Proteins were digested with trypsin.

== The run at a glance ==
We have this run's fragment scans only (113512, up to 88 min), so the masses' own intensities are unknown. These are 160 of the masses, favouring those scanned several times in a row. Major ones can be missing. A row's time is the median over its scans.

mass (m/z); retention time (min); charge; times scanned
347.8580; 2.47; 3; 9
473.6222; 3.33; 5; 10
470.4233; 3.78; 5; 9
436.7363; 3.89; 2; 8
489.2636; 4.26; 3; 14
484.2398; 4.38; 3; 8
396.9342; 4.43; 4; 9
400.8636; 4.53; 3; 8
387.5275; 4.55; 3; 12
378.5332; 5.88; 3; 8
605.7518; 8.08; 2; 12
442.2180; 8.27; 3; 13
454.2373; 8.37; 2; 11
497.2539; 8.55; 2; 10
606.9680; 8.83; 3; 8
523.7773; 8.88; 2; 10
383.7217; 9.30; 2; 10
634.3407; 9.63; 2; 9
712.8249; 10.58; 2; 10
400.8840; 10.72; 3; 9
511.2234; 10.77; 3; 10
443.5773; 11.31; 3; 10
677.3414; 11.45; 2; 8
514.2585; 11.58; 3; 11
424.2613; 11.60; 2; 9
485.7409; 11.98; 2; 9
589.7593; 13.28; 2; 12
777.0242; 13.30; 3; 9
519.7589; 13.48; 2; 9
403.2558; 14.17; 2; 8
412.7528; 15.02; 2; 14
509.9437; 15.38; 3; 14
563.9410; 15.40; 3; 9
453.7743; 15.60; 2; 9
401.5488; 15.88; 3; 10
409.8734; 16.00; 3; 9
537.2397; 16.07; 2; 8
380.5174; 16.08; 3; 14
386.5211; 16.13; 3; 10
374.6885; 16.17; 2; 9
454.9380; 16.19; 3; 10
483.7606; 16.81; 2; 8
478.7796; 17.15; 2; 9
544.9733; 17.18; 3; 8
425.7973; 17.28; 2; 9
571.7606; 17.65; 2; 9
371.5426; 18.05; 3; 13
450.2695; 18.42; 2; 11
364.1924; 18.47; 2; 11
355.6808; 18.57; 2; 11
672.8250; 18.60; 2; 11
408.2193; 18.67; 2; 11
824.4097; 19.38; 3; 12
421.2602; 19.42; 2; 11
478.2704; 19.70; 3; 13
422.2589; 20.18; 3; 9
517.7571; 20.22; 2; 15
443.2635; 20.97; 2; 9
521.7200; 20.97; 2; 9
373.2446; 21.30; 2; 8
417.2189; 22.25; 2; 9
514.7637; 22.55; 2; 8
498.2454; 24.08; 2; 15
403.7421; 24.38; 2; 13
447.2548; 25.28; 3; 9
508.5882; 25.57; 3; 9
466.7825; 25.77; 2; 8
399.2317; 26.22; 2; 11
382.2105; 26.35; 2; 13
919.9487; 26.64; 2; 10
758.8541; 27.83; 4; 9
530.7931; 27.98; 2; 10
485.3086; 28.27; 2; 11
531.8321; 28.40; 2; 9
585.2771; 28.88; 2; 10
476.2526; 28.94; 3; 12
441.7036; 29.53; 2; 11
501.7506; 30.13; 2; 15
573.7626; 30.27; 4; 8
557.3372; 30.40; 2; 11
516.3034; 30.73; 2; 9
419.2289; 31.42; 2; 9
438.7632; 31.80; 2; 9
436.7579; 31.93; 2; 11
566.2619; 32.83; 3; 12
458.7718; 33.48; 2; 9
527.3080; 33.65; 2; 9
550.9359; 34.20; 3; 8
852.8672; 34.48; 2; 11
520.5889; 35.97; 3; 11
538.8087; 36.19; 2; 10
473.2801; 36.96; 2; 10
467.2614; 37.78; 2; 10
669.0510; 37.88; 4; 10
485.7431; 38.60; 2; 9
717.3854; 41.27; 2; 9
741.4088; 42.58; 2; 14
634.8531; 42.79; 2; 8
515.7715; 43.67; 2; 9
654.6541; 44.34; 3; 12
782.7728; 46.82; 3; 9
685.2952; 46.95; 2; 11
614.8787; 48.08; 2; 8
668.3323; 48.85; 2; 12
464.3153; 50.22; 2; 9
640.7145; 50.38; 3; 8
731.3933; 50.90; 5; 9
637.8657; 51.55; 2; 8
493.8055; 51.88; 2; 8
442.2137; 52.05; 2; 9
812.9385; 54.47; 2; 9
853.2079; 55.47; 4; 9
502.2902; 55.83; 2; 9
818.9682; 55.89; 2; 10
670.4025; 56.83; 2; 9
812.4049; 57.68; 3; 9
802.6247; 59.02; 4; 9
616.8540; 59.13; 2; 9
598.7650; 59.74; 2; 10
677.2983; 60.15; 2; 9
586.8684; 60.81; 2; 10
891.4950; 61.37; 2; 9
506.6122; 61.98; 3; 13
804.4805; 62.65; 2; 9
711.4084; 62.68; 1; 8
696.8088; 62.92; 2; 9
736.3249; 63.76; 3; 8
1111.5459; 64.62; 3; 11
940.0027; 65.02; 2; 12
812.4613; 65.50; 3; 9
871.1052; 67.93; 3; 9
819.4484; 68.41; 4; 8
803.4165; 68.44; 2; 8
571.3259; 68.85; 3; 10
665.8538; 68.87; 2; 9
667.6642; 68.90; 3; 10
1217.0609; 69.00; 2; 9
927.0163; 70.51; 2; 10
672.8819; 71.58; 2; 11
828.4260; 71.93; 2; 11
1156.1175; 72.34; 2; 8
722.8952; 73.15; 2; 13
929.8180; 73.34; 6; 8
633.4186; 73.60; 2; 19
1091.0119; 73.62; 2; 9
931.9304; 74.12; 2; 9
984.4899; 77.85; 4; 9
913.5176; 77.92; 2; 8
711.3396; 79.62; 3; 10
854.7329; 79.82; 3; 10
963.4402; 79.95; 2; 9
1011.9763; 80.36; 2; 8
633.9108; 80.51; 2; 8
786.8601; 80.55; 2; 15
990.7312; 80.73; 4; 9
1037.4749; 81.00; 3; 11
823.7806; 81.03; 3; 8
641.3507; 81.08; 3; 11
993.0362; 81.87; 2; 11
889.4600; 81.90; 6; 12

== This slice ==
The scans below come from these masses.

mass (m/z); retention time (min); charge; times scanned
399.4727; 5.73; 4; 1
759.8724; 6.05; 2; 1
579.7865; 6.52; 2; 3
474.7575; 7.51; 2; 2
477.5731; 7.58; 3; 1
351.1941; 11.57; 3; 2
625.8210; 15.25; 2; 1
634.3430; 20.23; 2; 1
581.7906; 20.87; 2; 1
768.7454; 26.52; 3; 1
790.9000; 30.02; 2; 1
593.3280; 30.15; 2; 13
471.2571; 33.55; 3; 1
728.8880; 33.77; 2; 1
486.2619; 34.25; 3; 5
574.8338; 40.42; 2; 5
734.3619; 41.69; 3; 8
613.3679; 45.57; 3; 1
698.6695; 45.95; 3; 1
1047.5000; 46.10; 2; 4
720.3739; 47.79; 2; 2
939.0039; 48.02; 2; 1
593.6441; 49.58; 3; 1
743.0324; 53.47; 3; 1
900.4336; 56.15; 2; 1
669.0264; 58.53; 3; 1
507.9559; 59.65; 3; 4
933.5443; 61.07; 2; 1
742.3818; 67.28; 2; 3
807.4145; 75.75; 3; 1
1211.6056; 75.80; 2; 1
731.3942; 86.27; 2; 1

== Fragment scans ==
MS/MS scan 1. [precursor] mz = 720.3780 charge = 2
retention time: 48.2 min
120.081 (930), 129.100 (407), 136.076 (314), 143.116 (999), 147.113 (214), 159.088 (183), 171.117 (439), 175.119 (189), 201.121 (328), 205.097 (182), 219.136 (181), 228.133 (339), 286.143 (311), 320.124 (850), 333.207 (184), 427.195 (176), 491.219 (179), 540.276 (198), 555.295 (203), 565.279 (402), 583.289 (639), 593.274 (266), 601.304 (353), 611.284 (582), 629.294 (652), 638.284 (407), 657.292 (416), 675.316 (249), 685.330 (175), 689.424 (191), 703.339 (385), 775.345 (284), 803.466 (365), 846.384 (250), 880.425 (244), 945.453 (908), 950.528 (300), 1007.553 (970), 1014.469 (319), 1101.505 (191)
Fragment matches:
120.081  F immonium
147.113  y1
205.097  b2
320.124  b3
689.424  y6
803.466  y7
950.528  y8
1007.553  y9
Interpretation: FGDLGFNSLK(+27.99)SVK
Posterior probability: 0.85
Other candidates: none in contention

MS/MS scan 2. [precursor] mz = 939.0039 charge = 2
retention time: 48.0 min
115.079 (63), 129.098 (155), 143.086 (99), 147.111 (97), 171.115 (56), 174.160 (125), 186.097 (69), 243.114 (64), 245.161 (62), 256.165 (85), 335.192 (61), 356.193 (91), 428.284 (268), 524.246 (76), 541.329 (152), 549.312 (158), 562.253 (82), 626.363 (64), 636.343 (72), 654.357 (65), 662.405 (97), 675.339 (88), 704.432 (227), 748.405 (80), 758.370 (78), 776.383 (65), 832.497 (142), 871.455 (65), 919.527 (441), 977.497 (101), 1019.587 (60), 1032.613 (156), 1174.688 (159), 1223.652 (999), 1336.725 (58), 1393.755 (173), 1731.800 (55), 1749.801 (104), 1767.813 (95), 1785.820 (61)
Fragment matches:
147.111  y1
171.115  b2
335.192  y3
356.193  b4
524.246  b6-NH3
562.253  int PSDYV
626.363  a7
636.343  b7-H2O
654.357  b7
662.405  y6
675.339  int PSDYVI
1223.652  y11
1336.725  y12
1393.755  y13
Interpretation: LGGQQGLPSDYVITLSTK
Posterior probability: 0.90
Other candidates: none in contention

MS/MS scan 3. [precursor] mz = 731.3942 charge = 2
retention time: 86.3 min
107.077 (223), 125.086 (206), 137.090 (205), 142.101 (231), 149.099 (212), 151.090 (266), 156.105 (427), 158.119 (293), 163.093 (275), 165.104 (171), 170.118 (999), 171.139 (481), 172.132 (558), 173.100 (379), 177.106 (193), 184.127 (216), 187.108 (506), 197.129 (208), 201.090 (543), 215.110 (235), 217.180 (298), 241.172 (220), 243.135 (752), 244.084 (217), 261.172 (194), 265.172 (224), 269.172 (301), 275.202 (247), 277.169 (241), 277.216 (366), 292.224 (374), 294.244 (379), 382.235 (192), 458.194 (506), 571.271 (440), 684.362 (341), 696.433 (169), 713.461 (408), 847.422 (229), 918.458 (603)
Fragment matches:
187.108  a2
243.135  y2-H2O
458.194  b4
571.271  b5
684.362  b6
847.422  b7
918.458  b8
Interpretation: DVQDLIYAIVAEL
Posterior probability: 0.90
Other candidates: none in contention

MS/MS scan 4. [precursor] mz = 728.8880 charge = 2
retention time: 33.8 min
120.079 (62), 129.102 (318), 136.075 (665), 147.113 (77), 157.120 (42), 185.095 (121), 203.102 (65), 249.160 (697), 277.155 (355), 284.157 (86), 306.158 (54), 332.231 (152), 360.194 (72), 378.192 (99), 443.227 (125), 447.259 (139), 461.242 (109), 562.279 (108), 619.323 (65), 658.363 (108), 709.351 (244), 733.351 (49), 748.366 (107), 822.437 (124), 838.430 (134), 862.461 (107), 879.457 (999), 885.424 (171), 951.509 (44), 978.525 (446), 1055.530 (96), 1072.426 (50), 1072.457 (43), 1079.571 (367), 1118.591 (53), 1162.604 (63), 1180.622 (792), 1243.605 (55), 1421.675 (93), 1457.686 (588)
Fragment matches:
120.079  F immonium
129.102  y1-H2O
136.075  Y immonium
147.113  y1
203.102  int TT
249.160  a2
277.155  b2
332.231  y3
360.194  b3-H2O
447.259  y4
461.242  b4-H2O
562.279  y5
709.351  y6
822.437  y7
879.457  y8
978.525  y9
1079.571  y10
1162.604  y11-H2O
1180.622  y11
Interpretation: YLTTVGLFDDGKK
Posterior probability: 0.99
Other candidates: none in contention

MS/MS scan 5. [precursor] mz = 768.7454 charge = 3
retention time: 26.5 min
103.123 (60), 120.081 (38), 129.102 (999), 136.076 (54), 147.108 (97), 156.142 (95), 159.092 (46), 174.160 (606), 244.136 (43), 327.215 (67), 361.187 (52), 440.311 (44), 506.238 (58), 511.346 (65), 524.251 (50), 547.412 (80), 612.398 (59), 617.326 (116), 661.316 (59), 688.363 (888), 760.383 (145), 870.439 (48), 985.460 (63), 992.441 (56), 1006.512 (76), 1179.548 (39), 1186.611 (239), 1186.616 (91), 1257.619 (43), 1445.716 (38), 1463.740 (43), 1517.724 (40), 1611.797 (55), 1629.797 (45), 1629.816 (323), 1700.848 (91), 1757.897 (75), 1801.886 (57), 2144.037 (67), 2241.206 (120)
Fragment matches:
120.081  F immonium
129.102  y1-H2O
661.316  y6
760.383  y7
1006.512  y9
Interpretation: KVIITAPSADAPMFVVGVNEDK as its M+3 isotope
Posterior probability: 0.60
Other candidates: none in contention

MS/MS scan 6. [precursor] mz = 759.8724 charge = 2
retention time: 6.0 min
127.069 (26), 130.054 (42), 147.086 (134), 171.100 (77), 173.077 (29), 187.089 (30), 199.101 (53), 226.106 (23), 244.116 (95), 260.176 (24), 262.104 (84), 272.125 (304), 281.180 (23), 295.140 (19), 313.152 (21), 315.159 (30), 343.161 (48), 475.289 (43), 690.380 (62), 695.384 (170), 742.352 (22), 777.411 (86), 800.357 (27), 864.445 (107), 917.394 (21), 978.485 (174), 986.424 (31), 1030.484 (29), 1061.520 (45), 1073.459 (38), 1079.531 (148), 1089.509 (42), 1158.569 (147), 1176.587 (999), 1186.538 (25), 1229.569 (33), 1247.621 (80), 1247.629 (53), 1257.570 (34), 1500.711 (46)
Fragment matches:
262.104  int SSS
272.125  b3
295.140  int PTN-H2O
313.152  int PTN
343.161  b4
475.289  y4
690.380  y6
777.411  y7
864.445  y8
978.485  y9
1061.520  y10-H2O
1079.531  y10
1158.569  y11-H2O
1176.587  y11
1247.621  y12
Interpretation: GDVAPTNSSSQSQLK
Posterior probability: 0.99
Other candidates: none in contention

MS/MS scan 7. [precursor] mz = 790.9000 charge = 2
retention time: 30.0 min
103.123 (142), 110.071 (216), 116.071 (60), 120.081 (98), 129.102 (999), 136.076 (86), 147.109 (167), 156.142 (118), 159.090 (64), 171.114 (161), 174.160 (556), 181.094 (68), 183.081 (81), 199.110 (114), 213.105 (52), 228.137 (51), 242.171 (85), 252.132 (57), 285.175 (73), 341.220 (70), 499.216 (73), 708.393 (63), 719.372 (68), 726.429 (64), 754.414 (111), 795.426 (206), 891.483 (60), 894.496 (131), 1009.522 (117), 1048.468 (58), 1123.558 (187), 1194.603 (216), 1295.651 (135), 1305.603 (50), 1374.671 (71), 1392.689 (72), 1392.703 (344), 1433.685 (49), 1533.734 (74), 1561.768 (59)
Fragment matches:
120.081  F immonium
129.102  y1-H2O
499.216  int PTAND
708.393  y6
795.426  y7
894.496  y8
1009.522  y9
1123.558  y10
1194.603  y11
1295.651  y12
1392.703  y13
Interpretation: STPTANDVSFSEVVK
Posterior probability: 0.90
Other candidates: none in contention

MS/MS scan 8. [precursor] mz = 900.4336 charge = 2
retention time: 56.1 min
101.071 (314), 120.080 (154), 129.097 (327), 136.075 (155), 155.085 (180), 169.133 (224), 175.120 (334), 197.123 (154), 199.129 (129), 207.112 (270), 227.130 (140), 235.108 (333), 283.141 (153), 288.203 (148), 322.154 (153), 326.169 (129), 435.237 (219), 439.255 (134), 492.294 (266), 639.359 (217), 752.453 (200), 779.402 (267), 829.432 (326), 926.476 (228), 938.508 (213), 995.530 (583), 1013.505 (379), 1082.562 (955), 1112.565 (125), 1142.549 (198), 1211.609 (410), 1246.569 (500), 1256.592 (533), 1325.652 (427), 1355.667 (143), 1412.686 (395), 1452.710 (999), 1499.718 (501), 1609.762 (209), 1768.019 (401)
Fragment matches:
101.071  Q immonium
120.080  F immonium
175.120  y1
283.141  b3-H2O
288.203  y2
492.294  y4
639.359  y5
752.453  y6
938.508  y8
995.530  y9
1082.562  y10
1211.609  y11
1325.652  y12
1412.686  y13
1499.718  y14
1609.762  y15-H2O
Interpretation: ATQSSNESGGELFGFLR
Posterior probability: 0.99
Other candidates: none in contention

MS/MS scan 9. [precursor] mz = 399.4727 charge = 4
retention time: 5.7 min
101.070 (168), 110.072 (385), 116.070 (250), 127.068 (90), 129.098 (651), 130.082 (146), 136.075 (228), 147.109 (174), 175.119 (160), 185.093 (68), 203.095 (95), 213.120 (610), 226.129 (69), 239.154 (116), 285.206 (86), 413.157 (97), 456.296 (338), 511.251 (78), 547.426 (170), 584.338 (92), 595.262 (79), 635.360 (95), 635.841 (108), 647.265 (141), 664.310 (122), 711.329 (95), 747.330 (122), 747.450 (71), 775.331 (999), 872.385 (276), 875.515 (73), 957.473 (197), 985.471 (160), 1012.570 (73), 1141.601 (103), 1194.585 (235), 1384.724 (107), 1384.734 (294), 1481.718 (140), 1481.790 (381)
Fragment matches:
101.070  Q immonium
110.072  H immonium
136.075  Y immonium
175.119  y1
456.296  y4
635.360  y10(2+)
747.450  y6
875.515  y7
1012.570  y8
1141.601  y9
1384.734  y11
1481.790  y12
Interpretation: LPDKEHQYKPAIR
Posterior probability: 0.99
Other candidates: none in contention

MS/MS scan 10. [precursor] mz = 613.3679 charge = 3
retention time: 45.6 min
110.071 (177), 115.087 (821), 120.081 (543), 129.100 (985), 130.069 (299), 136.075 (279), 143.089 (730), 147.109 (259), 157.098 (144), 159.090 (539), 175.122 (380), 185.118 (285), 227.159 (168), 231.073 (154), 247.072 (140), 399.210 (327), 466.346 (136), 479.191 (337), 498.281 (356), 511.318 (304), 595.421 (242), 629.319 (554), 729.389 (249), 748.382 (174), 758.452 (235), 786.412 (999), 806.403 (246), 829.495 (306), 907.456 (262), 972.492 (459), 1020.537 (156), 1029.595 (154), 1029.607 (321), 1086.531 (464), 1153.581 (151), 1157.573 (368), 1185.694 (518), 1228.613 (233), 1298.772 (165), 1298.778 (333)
Fragment matches:
758.452  y9
829.495  y10
1029.607  y12
1185.694  y14
1298.778  y15
Interpretation: LGANAILGVSLAAAKAGAAAK
Posterior probability: 0.90
Other candidates: none in contention

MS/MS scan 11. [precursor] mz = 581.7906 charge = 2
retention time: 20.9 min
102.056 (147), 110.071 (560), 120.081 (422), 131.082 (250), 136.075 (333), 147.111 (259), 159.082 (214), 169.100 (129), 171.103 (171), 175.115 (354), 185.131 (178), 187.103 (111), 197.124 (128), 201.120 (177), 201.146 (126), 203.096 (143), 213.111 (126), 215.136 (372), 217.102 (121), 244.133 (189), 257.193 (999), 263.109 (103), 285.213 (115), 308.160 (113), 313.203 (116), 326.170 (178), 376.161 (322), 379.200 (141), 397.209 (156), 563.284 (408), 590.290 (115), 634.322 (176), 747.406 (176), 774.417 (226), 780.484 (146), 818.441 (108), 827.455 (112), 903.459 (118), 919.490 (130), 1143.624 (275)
Fragment matches:
102.056  E immonium
110.071  H immonium
131.082  a2
136.075  Y immonium
376.161  y3
774.417  y7
903.459  y8
Interpretation: SATESVLVHGY
Posterior probability: 0.65
Other candidates: none in contention

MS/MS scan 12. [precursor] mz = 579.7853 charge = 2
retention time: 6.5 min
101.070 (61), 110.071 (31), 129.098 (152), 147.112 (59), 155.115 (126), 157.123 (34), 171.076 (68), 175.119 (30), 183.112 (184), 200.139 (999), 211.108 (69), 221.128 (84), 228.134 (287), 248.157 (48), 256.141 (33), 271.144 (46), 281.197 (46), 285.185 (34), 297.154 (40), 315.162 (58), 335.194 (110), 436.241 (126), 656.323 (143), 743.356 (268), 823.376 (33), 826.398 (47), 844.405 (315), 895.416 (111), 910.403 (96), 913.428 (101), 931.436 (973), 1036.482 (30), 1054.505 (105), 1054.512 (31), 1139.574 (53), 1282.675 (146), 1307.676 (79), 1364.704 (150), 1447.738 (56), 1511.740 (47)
Fragment matches:
147.112  y1
200.139  a2
211.108  b2-NH3
228.134  b2
248.157  y2
297.154  b3-H2O
315.162  b3
335.194  y3
436.241  y4
656.323  y6
743.356  y7
826.398  y8-H2O
844.405  y8
913.428  y9-H2O
931.436  y9
Interpretation: NLSTSGYTSTK
Posterior probability: 0.99
Other candidates: none in contention

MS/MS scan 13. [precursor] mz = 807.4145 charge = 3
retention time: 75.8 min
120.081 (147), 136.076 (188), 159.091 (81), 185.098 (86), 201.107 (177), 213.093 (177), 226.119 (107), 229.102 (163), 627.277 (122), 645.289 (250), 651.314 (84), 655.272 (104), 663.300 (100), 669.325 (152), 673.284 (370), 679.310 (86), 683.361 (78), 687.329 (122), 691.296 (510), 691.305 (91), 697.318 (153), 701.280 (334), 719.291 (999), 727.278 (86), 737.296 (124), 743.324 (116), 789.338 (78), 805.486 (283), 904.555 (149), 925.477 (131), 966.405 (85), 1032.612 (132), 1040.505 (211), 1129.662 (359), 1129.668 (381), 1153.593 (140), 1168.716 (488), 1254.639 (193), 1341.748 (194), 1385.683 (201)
Fragment matches:
120.081  F immonium
136.076  Y immonium
805.486  y7
904.555  y8
966.405  b9
1032.612  y10
1129.662  y11
1341.748  y13
Interpretation: ASYVEDTEAIPDPGAVGLVEFLK
Posterior probability: 0.90
Other candidates: none in contention

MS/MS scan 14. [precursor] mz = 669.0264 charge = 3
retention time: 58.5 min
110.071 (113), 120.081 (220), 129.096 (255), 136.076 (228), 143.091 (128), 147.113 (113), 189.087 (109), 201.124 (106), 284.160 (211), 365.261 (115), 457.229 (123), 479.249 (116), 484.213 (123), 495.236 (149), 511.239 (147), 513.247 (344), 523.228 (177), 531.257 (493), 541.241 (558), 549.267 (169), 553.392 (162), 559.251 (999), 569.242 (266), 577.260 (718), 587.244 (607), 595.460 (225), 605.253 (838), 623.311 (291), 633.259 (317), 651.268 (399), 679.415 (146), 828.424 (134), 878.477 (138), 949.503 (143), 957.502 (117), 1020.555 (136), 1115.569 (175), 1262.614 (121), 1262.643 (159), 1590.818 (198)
Fragment matches:
110.071  H immonium
120.081  F immonium
147.113  y1
189.087  b2
284.160  b3-H2O
479.249  y5
623.311  y12-NH3(2+)
957.502  y9
1115.569  y11
1262.643  y12
1590.818  y15
Interpretation: STLINTLFASHLIDSSTGK
Posterior probability: 0.90
Other candidates: none in contention

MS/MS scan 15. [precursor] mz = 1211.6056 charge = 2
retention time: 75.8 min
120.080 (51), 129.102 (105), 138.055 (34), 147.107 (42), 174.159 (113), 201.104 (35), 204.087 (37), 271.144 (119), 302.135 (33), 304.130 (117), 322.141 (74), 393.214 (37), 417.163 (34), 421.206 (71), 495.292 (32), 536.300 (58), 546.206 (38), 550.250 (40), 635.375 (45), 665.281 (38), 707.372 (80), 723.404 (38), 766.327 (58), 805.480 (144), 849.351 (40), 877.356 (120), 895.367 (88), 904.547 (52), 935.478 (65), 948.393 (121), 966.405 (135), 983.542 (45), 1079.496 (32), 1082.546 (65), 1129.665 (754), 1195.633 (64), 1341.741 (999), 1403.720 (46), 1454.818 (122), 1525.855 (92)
Fragment matches:
120.080  F immonium
129.102  y1-H2O
302.135  int TEA
304.130  b3-H2O
322.141  b3
393.214  a4
417.163  int DTEA
421.206  b4
495.292  int PGAVGL
536.300  y4
550.250  b5
635.375  y5
665.281  b6
766.327  b7
805.480  y7
877.356  b8-H2O
895.367  b8
904.547  y8
948.393  b9-H2O
966.405  b9
1079.496  b10
1129.665  y11
1341.741  y13
1454.818  y14
1525.855  y15
Interpretation: ASYVEDTEAIPDPGAVGLVEFLK as its M+2 isotope
Posterior probability: 0.90
Other candidates: none in contention

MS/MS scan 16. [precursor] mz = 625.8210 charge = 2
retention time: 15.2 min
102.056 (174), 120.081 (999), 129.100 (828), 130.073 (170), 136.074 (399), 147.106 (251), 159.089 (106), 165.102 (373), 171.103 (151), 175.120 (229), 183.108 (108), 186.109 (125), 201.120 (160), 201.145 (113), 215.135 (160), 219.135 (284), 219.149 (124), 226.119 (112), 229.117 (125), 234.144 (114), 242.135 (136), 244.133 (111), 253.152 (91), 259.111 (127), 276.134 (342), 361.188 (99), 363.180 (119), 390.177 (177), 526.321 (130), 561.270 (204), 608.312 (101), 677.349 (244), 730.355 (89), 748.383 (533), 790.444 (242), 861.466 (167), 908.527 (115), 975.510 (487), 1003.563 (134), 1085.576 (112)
Fragment matches:
102.056  E immonium
120.081  F immonium
234.144  y2
276.134  b2
390.177  b3
677.349  y6
748.383  y7
861.466  y8
975.510  y9
Interpretation: FQNIASQVESK
Posterior probability: 0.99
Other candidates: none in contention

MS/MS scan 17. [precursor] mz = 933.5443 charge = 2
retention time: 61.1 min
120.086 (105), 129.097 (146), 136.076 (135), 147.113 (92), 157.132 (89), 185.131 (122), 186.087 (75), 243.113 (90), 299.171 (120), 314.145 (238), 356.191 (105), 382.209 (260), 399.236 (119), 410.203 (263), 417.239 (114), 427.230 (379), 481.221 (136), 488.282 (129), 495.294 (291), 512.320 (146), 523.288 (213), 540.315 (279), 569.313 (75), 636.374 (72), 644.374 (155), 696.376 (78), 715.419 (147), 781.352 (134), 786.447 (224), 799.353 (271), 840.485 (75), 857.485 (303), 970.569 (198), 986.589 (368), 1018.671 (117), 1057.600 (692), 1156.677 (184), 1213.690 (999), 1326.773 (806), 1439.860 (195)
Against scan 10, this peptide measures about 27.99 Da heavier. Moved by the same mass: scan 10's y9 to 786.447, y10 to 857.485, y12 to 1057.600, y14 to 1213.690, y15 to 1326.773.
Fragment matches:
147.113  y1
157.132  int AI-CO
185.131  int AI
186.087  int AN
299.171  int NAI
314.145  int GANA
356.191  b4
399.236  a5
410.203  b5-NH3
427.230  b5
488.282  y6
512.320  a6
523.288  b6-NH3
540.315  b6
636.374  b7-NH3
644.374  y7
786.447  y9
857.485  y10
970.569  y11
1057.600  y12
1156.677  y13
1213.690  y14
1326.773  y15
1439.860  y16
Interpretation: LGANAILGVSLAAAK(+27.99)AGAAAK
Posterior probability: 0.90
Other candidates: none in contention

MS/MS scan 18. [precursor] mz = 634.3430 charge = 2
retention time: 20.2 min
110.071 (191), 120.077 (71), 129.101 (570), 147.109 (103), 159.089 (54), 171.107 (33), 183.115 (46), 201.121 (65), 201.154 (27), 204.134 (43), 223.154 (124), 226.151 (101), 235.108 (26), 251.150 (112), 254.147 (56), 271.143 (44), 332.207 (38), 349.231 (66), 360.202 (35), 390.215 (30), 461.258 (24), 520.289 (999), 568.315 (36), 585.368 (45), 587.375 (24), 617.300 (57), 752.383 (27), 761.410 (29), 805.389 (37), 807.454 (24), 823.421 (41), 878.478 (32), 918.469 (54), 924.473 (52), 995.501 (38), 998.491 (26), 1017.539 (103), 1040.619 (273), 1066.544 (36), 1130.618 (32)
Fragment matches:
110.071  H immonium
129.101  y1-H2O
159.089  W immonium
204.134  y2
223.154  a2
251.150  b2
332.207  b3-H2O
390.215  y3
461.258  y4
805.389  y7
878.478  b8
918.469  y8
1017.539  y9
1130.618  y10
Interpretation: HLVLTQDAWGK
Posterior probability: 0.99
Other candidates: none in contention
Likely also present: LSAATAELEYAK, charge 2, m/z 633.83; its peaks: y6 752.383, y7 823.421, y8 924.473, y9 995.501, y10 1066.544

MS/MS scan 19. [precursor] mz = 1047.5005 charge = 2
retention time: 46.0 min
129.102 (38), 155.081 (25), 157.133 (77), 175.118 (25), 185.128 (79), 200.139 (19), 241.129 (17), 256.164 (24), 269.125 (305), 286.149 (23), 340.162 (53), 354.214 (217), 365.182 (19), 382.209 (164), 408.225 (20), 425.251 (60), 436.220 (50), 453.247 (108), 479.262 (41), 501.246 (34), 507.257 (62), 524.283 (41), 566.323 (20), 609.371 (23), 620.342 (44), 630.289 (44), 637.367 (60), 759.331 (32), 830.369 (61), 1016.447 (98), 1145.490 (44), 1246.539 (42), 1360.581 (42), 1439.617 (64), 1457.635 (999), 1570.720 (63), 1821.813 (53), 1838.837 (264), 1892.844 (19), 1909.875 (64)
Fragment matches:
155.081  int PG
157.133  a2
175.118  y1
185.128  b2
256.164  b3
269.125  int PGN
340.162  int APGN
382.209  int PGNI
479.262  int PGNIP
501.246  y3
507.257  b6-NH3
524.283  b6
609.371  a7
620.342  b7-NH3
630.289  y4
637.367  b7
759.331  y5
830.369  y6
1016.447  y7
1145.490  y8
1246.539  y9
1360.581  y10
1439.617  y11-H2O
1457.635  y11
1570.720  y12
1821.813  y15-NH3
1838.837  y15
1892.844  y16-NH3
1909.875  y16
Interpretation: AIAPGNIPNTEWAEEYYR
Posterior probability: 0.99
Other candidates: none in contention

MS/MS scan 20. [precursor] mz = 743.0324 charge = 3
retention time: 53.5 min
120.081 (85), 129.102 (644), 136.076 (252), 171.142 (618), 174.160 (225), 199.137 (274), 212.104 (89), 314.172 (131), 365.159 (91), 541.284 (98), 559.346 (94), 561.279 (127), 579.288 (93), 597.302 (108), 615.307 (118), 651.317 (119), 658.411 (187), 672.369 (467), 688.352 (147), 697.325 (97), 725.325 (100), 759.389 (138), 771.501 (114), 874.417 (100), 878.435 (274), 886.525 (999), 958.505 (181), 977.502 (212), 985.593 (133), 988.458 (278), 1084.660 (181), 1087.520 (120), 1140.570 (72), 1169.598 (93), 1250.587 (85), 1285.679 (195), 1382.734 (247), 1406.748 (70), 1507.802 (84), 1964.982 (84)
Fragment matches:
120.081  F immonium
136.076  Y immonium
541.284  y5
561.279  b5-H2O
579.288  b5
688.352  y6
759.389  y7
874.417  y8
878.435  b8
977.502  b9
988.458  y9
1087.520  y10
1140.570  b10
1250.587  y11
Interpretation: (+26.02)-HQLSSLADVYVNDAFGTAHR
Posterior probability: 0.35
Other candidates: none in contention

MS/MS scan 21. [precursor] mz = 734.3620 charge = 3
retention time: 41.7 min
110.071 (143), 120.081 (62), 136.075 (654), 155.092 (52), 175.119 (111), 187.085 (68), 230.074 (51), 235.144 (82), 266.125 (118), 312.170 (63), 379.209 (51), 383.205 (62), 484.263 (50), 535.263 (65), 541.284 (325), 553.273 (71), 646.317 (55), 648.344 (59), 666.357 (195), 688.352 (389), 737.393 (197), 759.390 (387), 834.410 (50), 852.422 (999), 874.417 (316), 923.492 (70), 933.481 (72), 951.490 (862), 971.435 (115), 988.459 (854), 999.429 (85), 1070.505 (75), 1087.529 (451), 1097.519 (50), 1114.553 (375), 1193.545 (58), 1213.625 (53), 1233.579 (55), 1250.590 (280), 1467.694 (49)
Fragment matches:
110.071  H immonium
120.081  F immonium
136.075  Y immonium
175.119  y1
266.125  b2
379.209  b3
484.263  y4
535.263  b5-H2O
541.284  y5
553.273  b5
648.344  b6-H2O
666.357  b6
688.352  y6
737.393  b7
759.390  y7
834.410  b8-H2O
852.422  b8
874.417  y8
923.492  a9
933.481  b9-H2O
951.490  b9
971.435  y9-NH3
988.459  y9
1070.505  y10-NH3
1087.529  y10
1097.519  b10-NH3
1114.553  b10
1213.625  b11
1250.590  y11
Interpretation: HQLSSLADVYVNDAFGTAHR
Posterior probability: 0.99
Other candidates: none in contention

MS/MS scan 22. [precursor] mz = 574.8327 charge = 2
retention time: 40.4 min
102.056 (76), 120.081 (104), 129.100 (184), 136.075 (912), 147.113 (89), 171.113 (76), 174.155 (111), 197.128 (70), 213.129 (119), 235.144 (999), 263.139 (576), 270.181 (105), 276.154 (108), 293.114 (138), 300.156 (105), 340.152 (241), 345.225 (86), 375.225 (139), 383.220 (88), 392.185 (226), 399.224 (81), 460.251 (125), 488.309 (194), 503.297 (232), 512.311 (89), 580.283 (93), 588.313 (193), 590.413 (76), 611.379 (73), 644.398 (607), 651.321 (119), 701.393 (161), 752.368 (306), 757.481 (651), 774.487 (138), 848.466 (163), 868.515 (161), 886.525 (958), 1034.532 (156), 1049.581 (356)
Fragment matches:
102.056  E immonium
136.075  Y immonium
147.113  y1
171.113  int IG
235.144  a2
263.139  b2
270.181  int IGV
276.154  y2
293.114  int YE
300.156  int EIG
375.225  y3
392.185  b3
399.224  int EIGV
488.309  y4
644.398  y6
757.481  y7
868.515  y8-H2O
886.525  y8
1049.581  y9
Interpretation: VYEIGVLVEK
Posterior probability: 0.99
Other candidates: none in contention

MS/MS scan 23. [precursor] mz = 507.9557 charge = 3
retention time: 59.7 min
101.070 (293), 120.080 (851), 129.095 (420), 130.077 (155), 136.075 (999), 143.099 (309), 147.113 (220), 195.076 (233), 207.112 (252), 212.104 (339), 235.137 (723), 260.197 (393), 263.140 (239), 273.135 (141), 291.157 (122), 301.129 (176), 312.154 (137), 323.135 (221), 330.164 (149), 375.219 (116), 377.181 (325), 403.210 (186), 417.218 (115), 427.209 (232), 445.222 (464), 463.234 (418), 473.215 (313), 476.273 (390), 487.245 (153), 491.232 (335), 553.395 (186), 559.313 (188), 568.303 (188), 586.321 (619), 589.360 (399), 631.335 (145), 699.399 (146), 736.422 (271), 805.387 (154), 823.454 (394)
Fragment matches:
101.070  Q immonium
120.080  b2-H2O(2+)
147.113  y1
260.197  y2
312.154  int ETV-H2O
330.164  int ETV
375.219  y3
476.273  y4
487.245  b4
568.303  b5-H2O
586.321  b5
589.360  y5
699.399  b6
736.422  y6
823.454  y7
Interpretation: KQETVLSFLTDLK
Posterior probability: 0.99
Other candidates: none in contention

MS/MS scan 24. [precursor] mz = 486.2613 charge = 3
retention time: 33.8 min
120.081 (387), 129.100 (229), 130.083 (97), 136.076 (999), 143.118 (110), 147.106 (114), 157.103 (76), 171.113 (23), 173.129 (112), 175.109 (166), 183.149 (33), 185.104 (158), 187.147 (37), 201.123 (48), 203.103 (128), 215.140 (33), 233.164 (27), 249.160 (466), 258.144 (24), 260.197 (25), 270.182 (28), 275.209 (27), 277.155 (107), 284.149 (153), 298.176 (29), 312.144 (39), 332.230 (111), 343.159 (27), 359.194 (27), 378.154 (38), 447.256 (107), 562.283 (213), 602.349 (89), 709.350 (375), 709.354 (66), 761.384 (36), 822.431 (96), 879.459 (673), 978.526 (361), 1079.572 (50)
Same neutral mass as scan 4, in a different charge state and at about the same time. Recurring here: that scan's y3, y4, y5, y6, y7, y8, y9 and y10.
Fragment matches:
120.081  F immonium
136.076  Y immonium
143.118  int GL-CO
171.113  int GL
173.129  int TV-CO
175.109  int TT-CO
201.123  int TV
203.103  int TT
215.140  int LT
249.160  a2
258.144  int TVG
270.182  int VGL
275.209  y2
277.155  b2
332.230  y3
359.194  int TTVG
447.256  y4
562.283  y5
709.350  y6
822.431  y7
879.459  y8
978.526  y9
1079.572  y10
Interpretation: YLTTVGLFDDGKK
Posterior probability: 0.99
Other candidates: none in contention

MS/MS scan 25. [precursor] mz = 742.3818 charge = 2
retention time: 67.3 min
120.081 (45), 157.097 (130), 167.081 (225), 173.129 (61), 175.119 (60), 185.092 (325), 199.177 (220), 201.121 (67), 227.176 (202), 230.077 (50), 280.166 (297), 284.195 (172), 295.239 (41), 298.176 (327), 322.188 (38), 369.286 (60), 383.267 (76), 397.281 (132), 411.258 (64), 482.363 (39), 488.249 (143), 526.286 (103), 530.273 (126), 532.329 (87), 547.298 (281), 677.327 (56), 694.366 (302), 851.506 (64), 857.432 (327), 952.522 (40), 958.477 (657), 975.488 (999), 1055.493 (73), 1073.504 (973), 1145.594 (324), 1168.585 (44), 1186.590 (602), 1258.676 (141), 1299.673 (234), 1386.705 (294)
Fragment matches:
120.081  F immonium
157.097  a2
167.081  b2-H2O
173.129  int SL-CO
175.119  y1
185.092  b2
201.121  int SL
227.176  int LL
280.166  b3-H2O
298.176  b3
322.188  y2
383.267  a4
411.258  b4
526.286  b5
530.273  y4-NH3
547.298  y4
694.366  y5
857.432  y6
958.477  y7
1055.493  y8-H2O
1073.504  y8
1168.585  y9-H2O
1186.590  y9
1299.673  y10
1386.705  y11
Interpretation: PSLLDTYFPQFR
Posterior probability: 0.99
Other candidates: none in contention

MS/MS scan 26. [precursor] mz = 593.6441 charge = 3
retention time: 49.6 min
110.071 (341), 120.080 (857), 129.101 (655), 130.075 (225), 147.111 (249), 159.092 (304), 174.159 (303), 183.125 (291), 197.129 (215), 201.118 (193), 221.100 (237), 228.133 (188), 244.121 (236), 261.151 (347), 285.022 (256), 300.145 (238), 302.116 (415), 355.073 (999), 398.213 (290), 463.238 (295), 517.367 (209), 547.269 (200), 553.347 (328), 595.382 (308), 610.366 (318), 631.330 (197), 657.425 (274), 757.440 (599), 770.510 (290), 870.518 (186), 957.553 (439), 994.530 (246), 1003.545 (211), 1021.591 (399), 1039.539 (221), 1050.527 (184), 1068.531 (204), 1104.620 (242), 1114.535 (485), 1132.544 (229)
Fragment matches:
110.071  H immonium
120.080  F immonium
129.101  y1-H2O
147.111  y1
228.133  b2
261.151  y2
398.213  y3
610.366  y5
757.440  y6
870.518  y7
957.553  y8
1104.620  y9
Interpretation: LNEDTTFSIFVLHNK as its M+1 isotope
Posterior probability: 0.99
Other candidates: none in contention

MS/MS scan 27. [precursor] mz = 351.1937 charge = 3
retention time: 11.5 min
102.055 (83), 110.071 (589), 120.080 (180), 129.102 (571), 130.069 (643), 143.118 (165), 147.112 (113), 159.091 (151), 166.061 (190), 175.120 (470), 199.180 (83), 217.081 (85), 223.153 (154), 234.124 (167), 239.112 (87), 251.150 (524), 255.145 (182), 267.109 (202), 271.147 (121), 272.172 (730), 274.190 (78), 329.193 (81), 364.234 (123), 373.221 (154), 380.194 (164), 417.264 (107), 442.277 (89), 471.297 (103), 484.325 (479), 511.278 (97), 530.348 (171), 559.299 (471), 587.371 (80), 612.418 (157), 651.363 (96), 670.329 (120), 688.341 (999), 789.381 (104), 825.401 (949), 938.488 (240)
Fragment matches:
102.055  E immonium
110.071  H immonium
159.091  W immonium
175.120  y1
199.180  a2
251.150  int LH
255.145  y2-NH3
267.109  int HE
271.147  y4-H2O(2+)
272.172  y2
364.234  b3
373.221  y3
380.194  int LHE
559.299  y4
670.329  y5-H2O
688.341  y5
825.401  y6
938.488  y7
Interpretation: LLHEWTPR
Posterior probability: 0.99
Other candidates: none in contention

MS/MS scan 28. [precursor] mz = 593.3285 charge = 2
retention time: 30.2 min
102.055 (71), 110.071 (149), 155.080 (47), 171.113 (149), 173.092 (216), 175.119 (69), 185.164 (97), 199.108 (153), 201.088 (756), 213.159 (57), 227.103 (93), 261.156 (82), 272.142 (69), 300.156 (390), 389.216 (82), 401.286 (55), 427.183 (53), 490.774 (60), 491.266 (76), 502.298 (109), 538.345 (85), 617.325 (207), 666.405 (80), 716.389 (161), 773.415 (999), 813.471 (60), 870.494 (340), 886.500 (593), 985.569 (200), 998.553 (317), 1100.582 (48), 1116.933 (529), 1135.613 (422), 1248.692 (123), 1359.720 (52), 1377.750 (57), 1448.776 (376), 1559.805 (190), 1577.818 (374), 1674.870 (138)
Fragment matches:
102.055  E immonium
171.113  int LG
173.092  a2
185.164  int VL-CO
201.088  b2
213.159  int VL
261.156  y2
300.156  b3
389.216  y3
502.298  y4
617.325  y5
716.389  y6
773.415  y7
886.500  y8
985.569  y9
Interpretation: AEVLGVDLQNK
Posterior probability: 0.99
Other candidates: none in contention

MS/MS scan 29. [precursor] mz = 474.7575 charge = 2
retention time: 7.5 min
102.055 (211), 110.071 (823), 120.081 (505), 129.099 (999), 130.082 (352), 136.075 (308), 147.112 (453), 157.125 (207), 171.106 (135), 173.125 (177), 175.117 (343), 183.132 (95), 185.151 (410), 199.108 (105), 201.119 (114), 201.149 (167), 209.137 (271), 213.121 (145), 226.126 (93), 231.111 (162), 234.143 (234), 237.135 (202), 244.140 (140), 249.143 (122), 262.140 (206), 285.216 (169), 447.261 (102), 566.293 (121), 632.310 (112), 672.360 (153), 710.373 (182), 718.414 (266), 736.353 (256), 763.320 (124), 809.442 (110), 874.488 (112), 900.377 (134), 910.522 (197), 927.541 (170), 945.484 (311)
Fragment matches:
102.055  E immonium
110.071  H immonium
120.081  F immonium
147.112  y1
234.143  y2
237.135  b2
566.293  b5
710.373  y6
809.442  y7
Interpretation: HVSELFSK as its M+2 isotope
Posterior probability: 0.99
Other candidates: none in contention

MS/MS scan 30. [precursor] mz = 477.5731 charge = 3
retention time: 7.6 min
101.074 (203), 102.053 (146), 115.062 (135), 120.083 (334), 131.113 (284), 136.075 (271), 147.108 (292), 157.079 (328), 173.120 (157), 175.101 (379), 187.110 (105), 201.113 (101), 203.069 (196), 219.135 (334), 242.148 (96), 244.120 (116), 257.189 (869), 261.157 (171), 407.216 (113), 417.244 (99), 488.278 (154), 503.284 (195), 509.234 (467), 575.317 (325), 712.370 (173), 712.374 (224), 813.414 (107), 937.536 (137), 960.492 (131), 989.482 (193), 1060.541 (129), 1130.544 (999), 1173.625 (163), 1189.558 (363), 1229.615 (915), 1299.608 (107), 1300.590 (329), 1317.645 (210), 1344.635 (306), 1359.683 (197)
Fragment matches:
120.083  F immonium
187.110  y2-NH3
242.148  b2
261.157  y3
407.216  y9(2+)
417.244  y5
575.317  y7
712.374  y8
813.414  y9
960.492  y10
1189.558  y13
1299.608  y14-H2O
1300.590  y14-NH3
Interpretation: LQGGDFTHGTGVGGK
Posterior probability: 0.99
Other candidates: none in contention

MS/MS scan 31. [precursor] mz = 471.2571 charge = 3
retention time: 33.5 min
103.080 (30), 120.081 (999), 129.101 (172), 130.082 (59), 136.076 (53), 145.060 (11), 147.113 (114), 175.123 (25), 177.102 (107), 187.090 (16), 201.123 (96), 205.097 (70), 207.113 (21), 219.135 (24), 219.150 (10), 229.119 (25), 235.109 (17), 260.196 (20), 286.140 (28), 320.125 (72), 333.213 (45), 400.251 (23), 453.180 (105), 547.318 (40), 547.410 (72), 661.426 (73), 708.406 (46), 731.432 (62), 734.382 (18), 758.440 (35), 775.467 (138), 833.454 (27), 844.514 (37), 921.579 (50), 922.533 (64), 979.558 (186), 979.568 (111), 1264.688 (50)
Against scan 1, the neutral mass is about 27.99 Da lighter. The peaks in common include that scan's b2, b3 and y1. Shifted by that mass: that scan's y6 to 661.426, y7 to 775.467, y8 to 922.533, y9 to 979.558.
Fragment matches:
120.081  F immonium
129.101  y1-H2O
147.113  y1
177.102  a2
187.090  b2-H2O
201.123  int SL
205.097  b2
229.119  int DL
286.140  int GDL
320.125  b3
333.213  y3
661.426  y6
758.440  y7-NH3
775.467  y7
922.533  y8
979.558  y9
1264.688  y12
Interpretation: FGDLGFNSLKSVK
Posterior probability: 0.99
Other candidates: none in contention

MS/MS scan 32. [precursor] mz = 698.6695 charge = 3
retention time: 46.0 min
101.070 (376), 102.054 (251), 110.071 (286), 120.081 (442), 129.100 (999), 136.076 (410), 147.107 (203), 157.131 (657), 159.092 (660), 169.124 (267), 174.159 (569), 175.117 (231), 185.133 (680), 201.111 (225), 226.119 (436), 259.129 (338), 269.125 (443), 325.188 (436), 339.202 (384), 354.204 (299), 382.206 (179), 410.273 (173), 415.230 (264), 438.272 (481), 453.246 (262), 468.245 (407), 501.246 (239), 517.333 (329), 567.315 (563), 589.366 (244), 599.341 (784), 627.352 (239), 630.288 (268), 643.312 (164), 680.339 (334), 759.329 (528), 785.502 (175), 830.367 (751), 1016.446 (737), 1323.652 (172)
Same neutral mass as scan 19, at another charge and at about the same time. Shared peaks include that scan's y1, y3, y4, y5, y6 and y7.
Fragment matches:
102.054  E immonium
136.076  Y immonium
157.131  a2
159.092  W immonium
175.117  y1
226.119  int APG
269.125  int PGN
325.188  int NIP
339.202  int IAPG
382.206  int PGNI
501.246  y3
630.288  y4
759.329  y5
830.367  y6
1016.446  y7
Interpretation: AIAPGNIPNTEWAEEYYR
Posterior probability: 0.90
Other candidates: none in contention

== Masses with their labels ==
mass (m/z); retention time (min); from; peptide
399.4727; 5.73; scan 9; LPDKEHQYKPAIR
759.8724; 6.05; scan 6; GDVAPTNSSSQSQLK
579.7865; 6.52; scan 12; NLSTSGYTSTK
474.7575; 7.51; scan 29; HVSELFSK as its M+2 isotope
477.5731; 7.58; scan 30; LQGGDFTHGTGVGGK
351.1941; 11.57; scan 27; LLHEWTPR
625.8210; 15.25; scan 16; FQNIASQVESK
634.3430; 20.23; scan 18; HLVLTQDAWGK
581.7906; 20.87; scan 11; SATESVLVHGY (uncertain)
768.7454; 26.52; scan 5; KVIITAPSADAPMFVVGVNEDK as its M+3 isotope (uncertain)
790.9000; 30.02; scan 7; STPTANDVSFSEVVK
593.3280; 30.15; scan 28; AEVLGVDLQNK
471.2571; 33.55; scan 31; FGDLGFNSLKSVK
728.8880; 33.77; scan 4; YLTTVGLFDDGKK
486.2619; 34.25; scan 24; YLTTVGLFDDGKK
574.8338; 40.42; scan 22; VYEIGVLVEK
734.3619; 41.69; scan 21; HQLSSLADVYVNDAFGTAHR
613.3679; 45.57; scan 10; LGANAILGVSLAAAKAGAAAK
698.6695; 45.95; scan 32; AIAPGNIPNTEWAEEYYR
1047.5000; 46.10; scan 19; AIAPGNIPNTEWAEEYYR
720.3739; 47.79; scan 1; FGDLGFNSLK(+27.99)SVK
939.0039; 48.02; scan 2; LGGQQGLPSDYVITLSTK
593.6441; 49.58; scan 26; LNEDTTFSIFVLHNK as its M+1 isotope
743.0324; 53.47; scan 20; (+26.02)-HQLSSLADVYVNDAFGTAHR (only a guess)
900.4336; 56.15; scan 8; ATQSSNESGGELFGFLR
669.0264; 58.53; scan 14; STLINTLFASHLIDSSTGK
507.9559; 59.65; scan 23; KQETVLSFLTDLK
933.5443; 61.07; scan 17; LGANAILGVSLAAAK(+27.99)AGAAAK
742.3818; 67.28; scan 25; PSLLDTYFPQFR
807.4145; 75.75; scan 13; ASYVEDTEAIPDPGAVGLVEFLK
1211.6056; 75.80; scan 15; ASYVEDTEAIPDPGAVGLVEFLK as its M+2 isotope
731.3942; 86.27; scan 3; DVQDLIYAIVAEL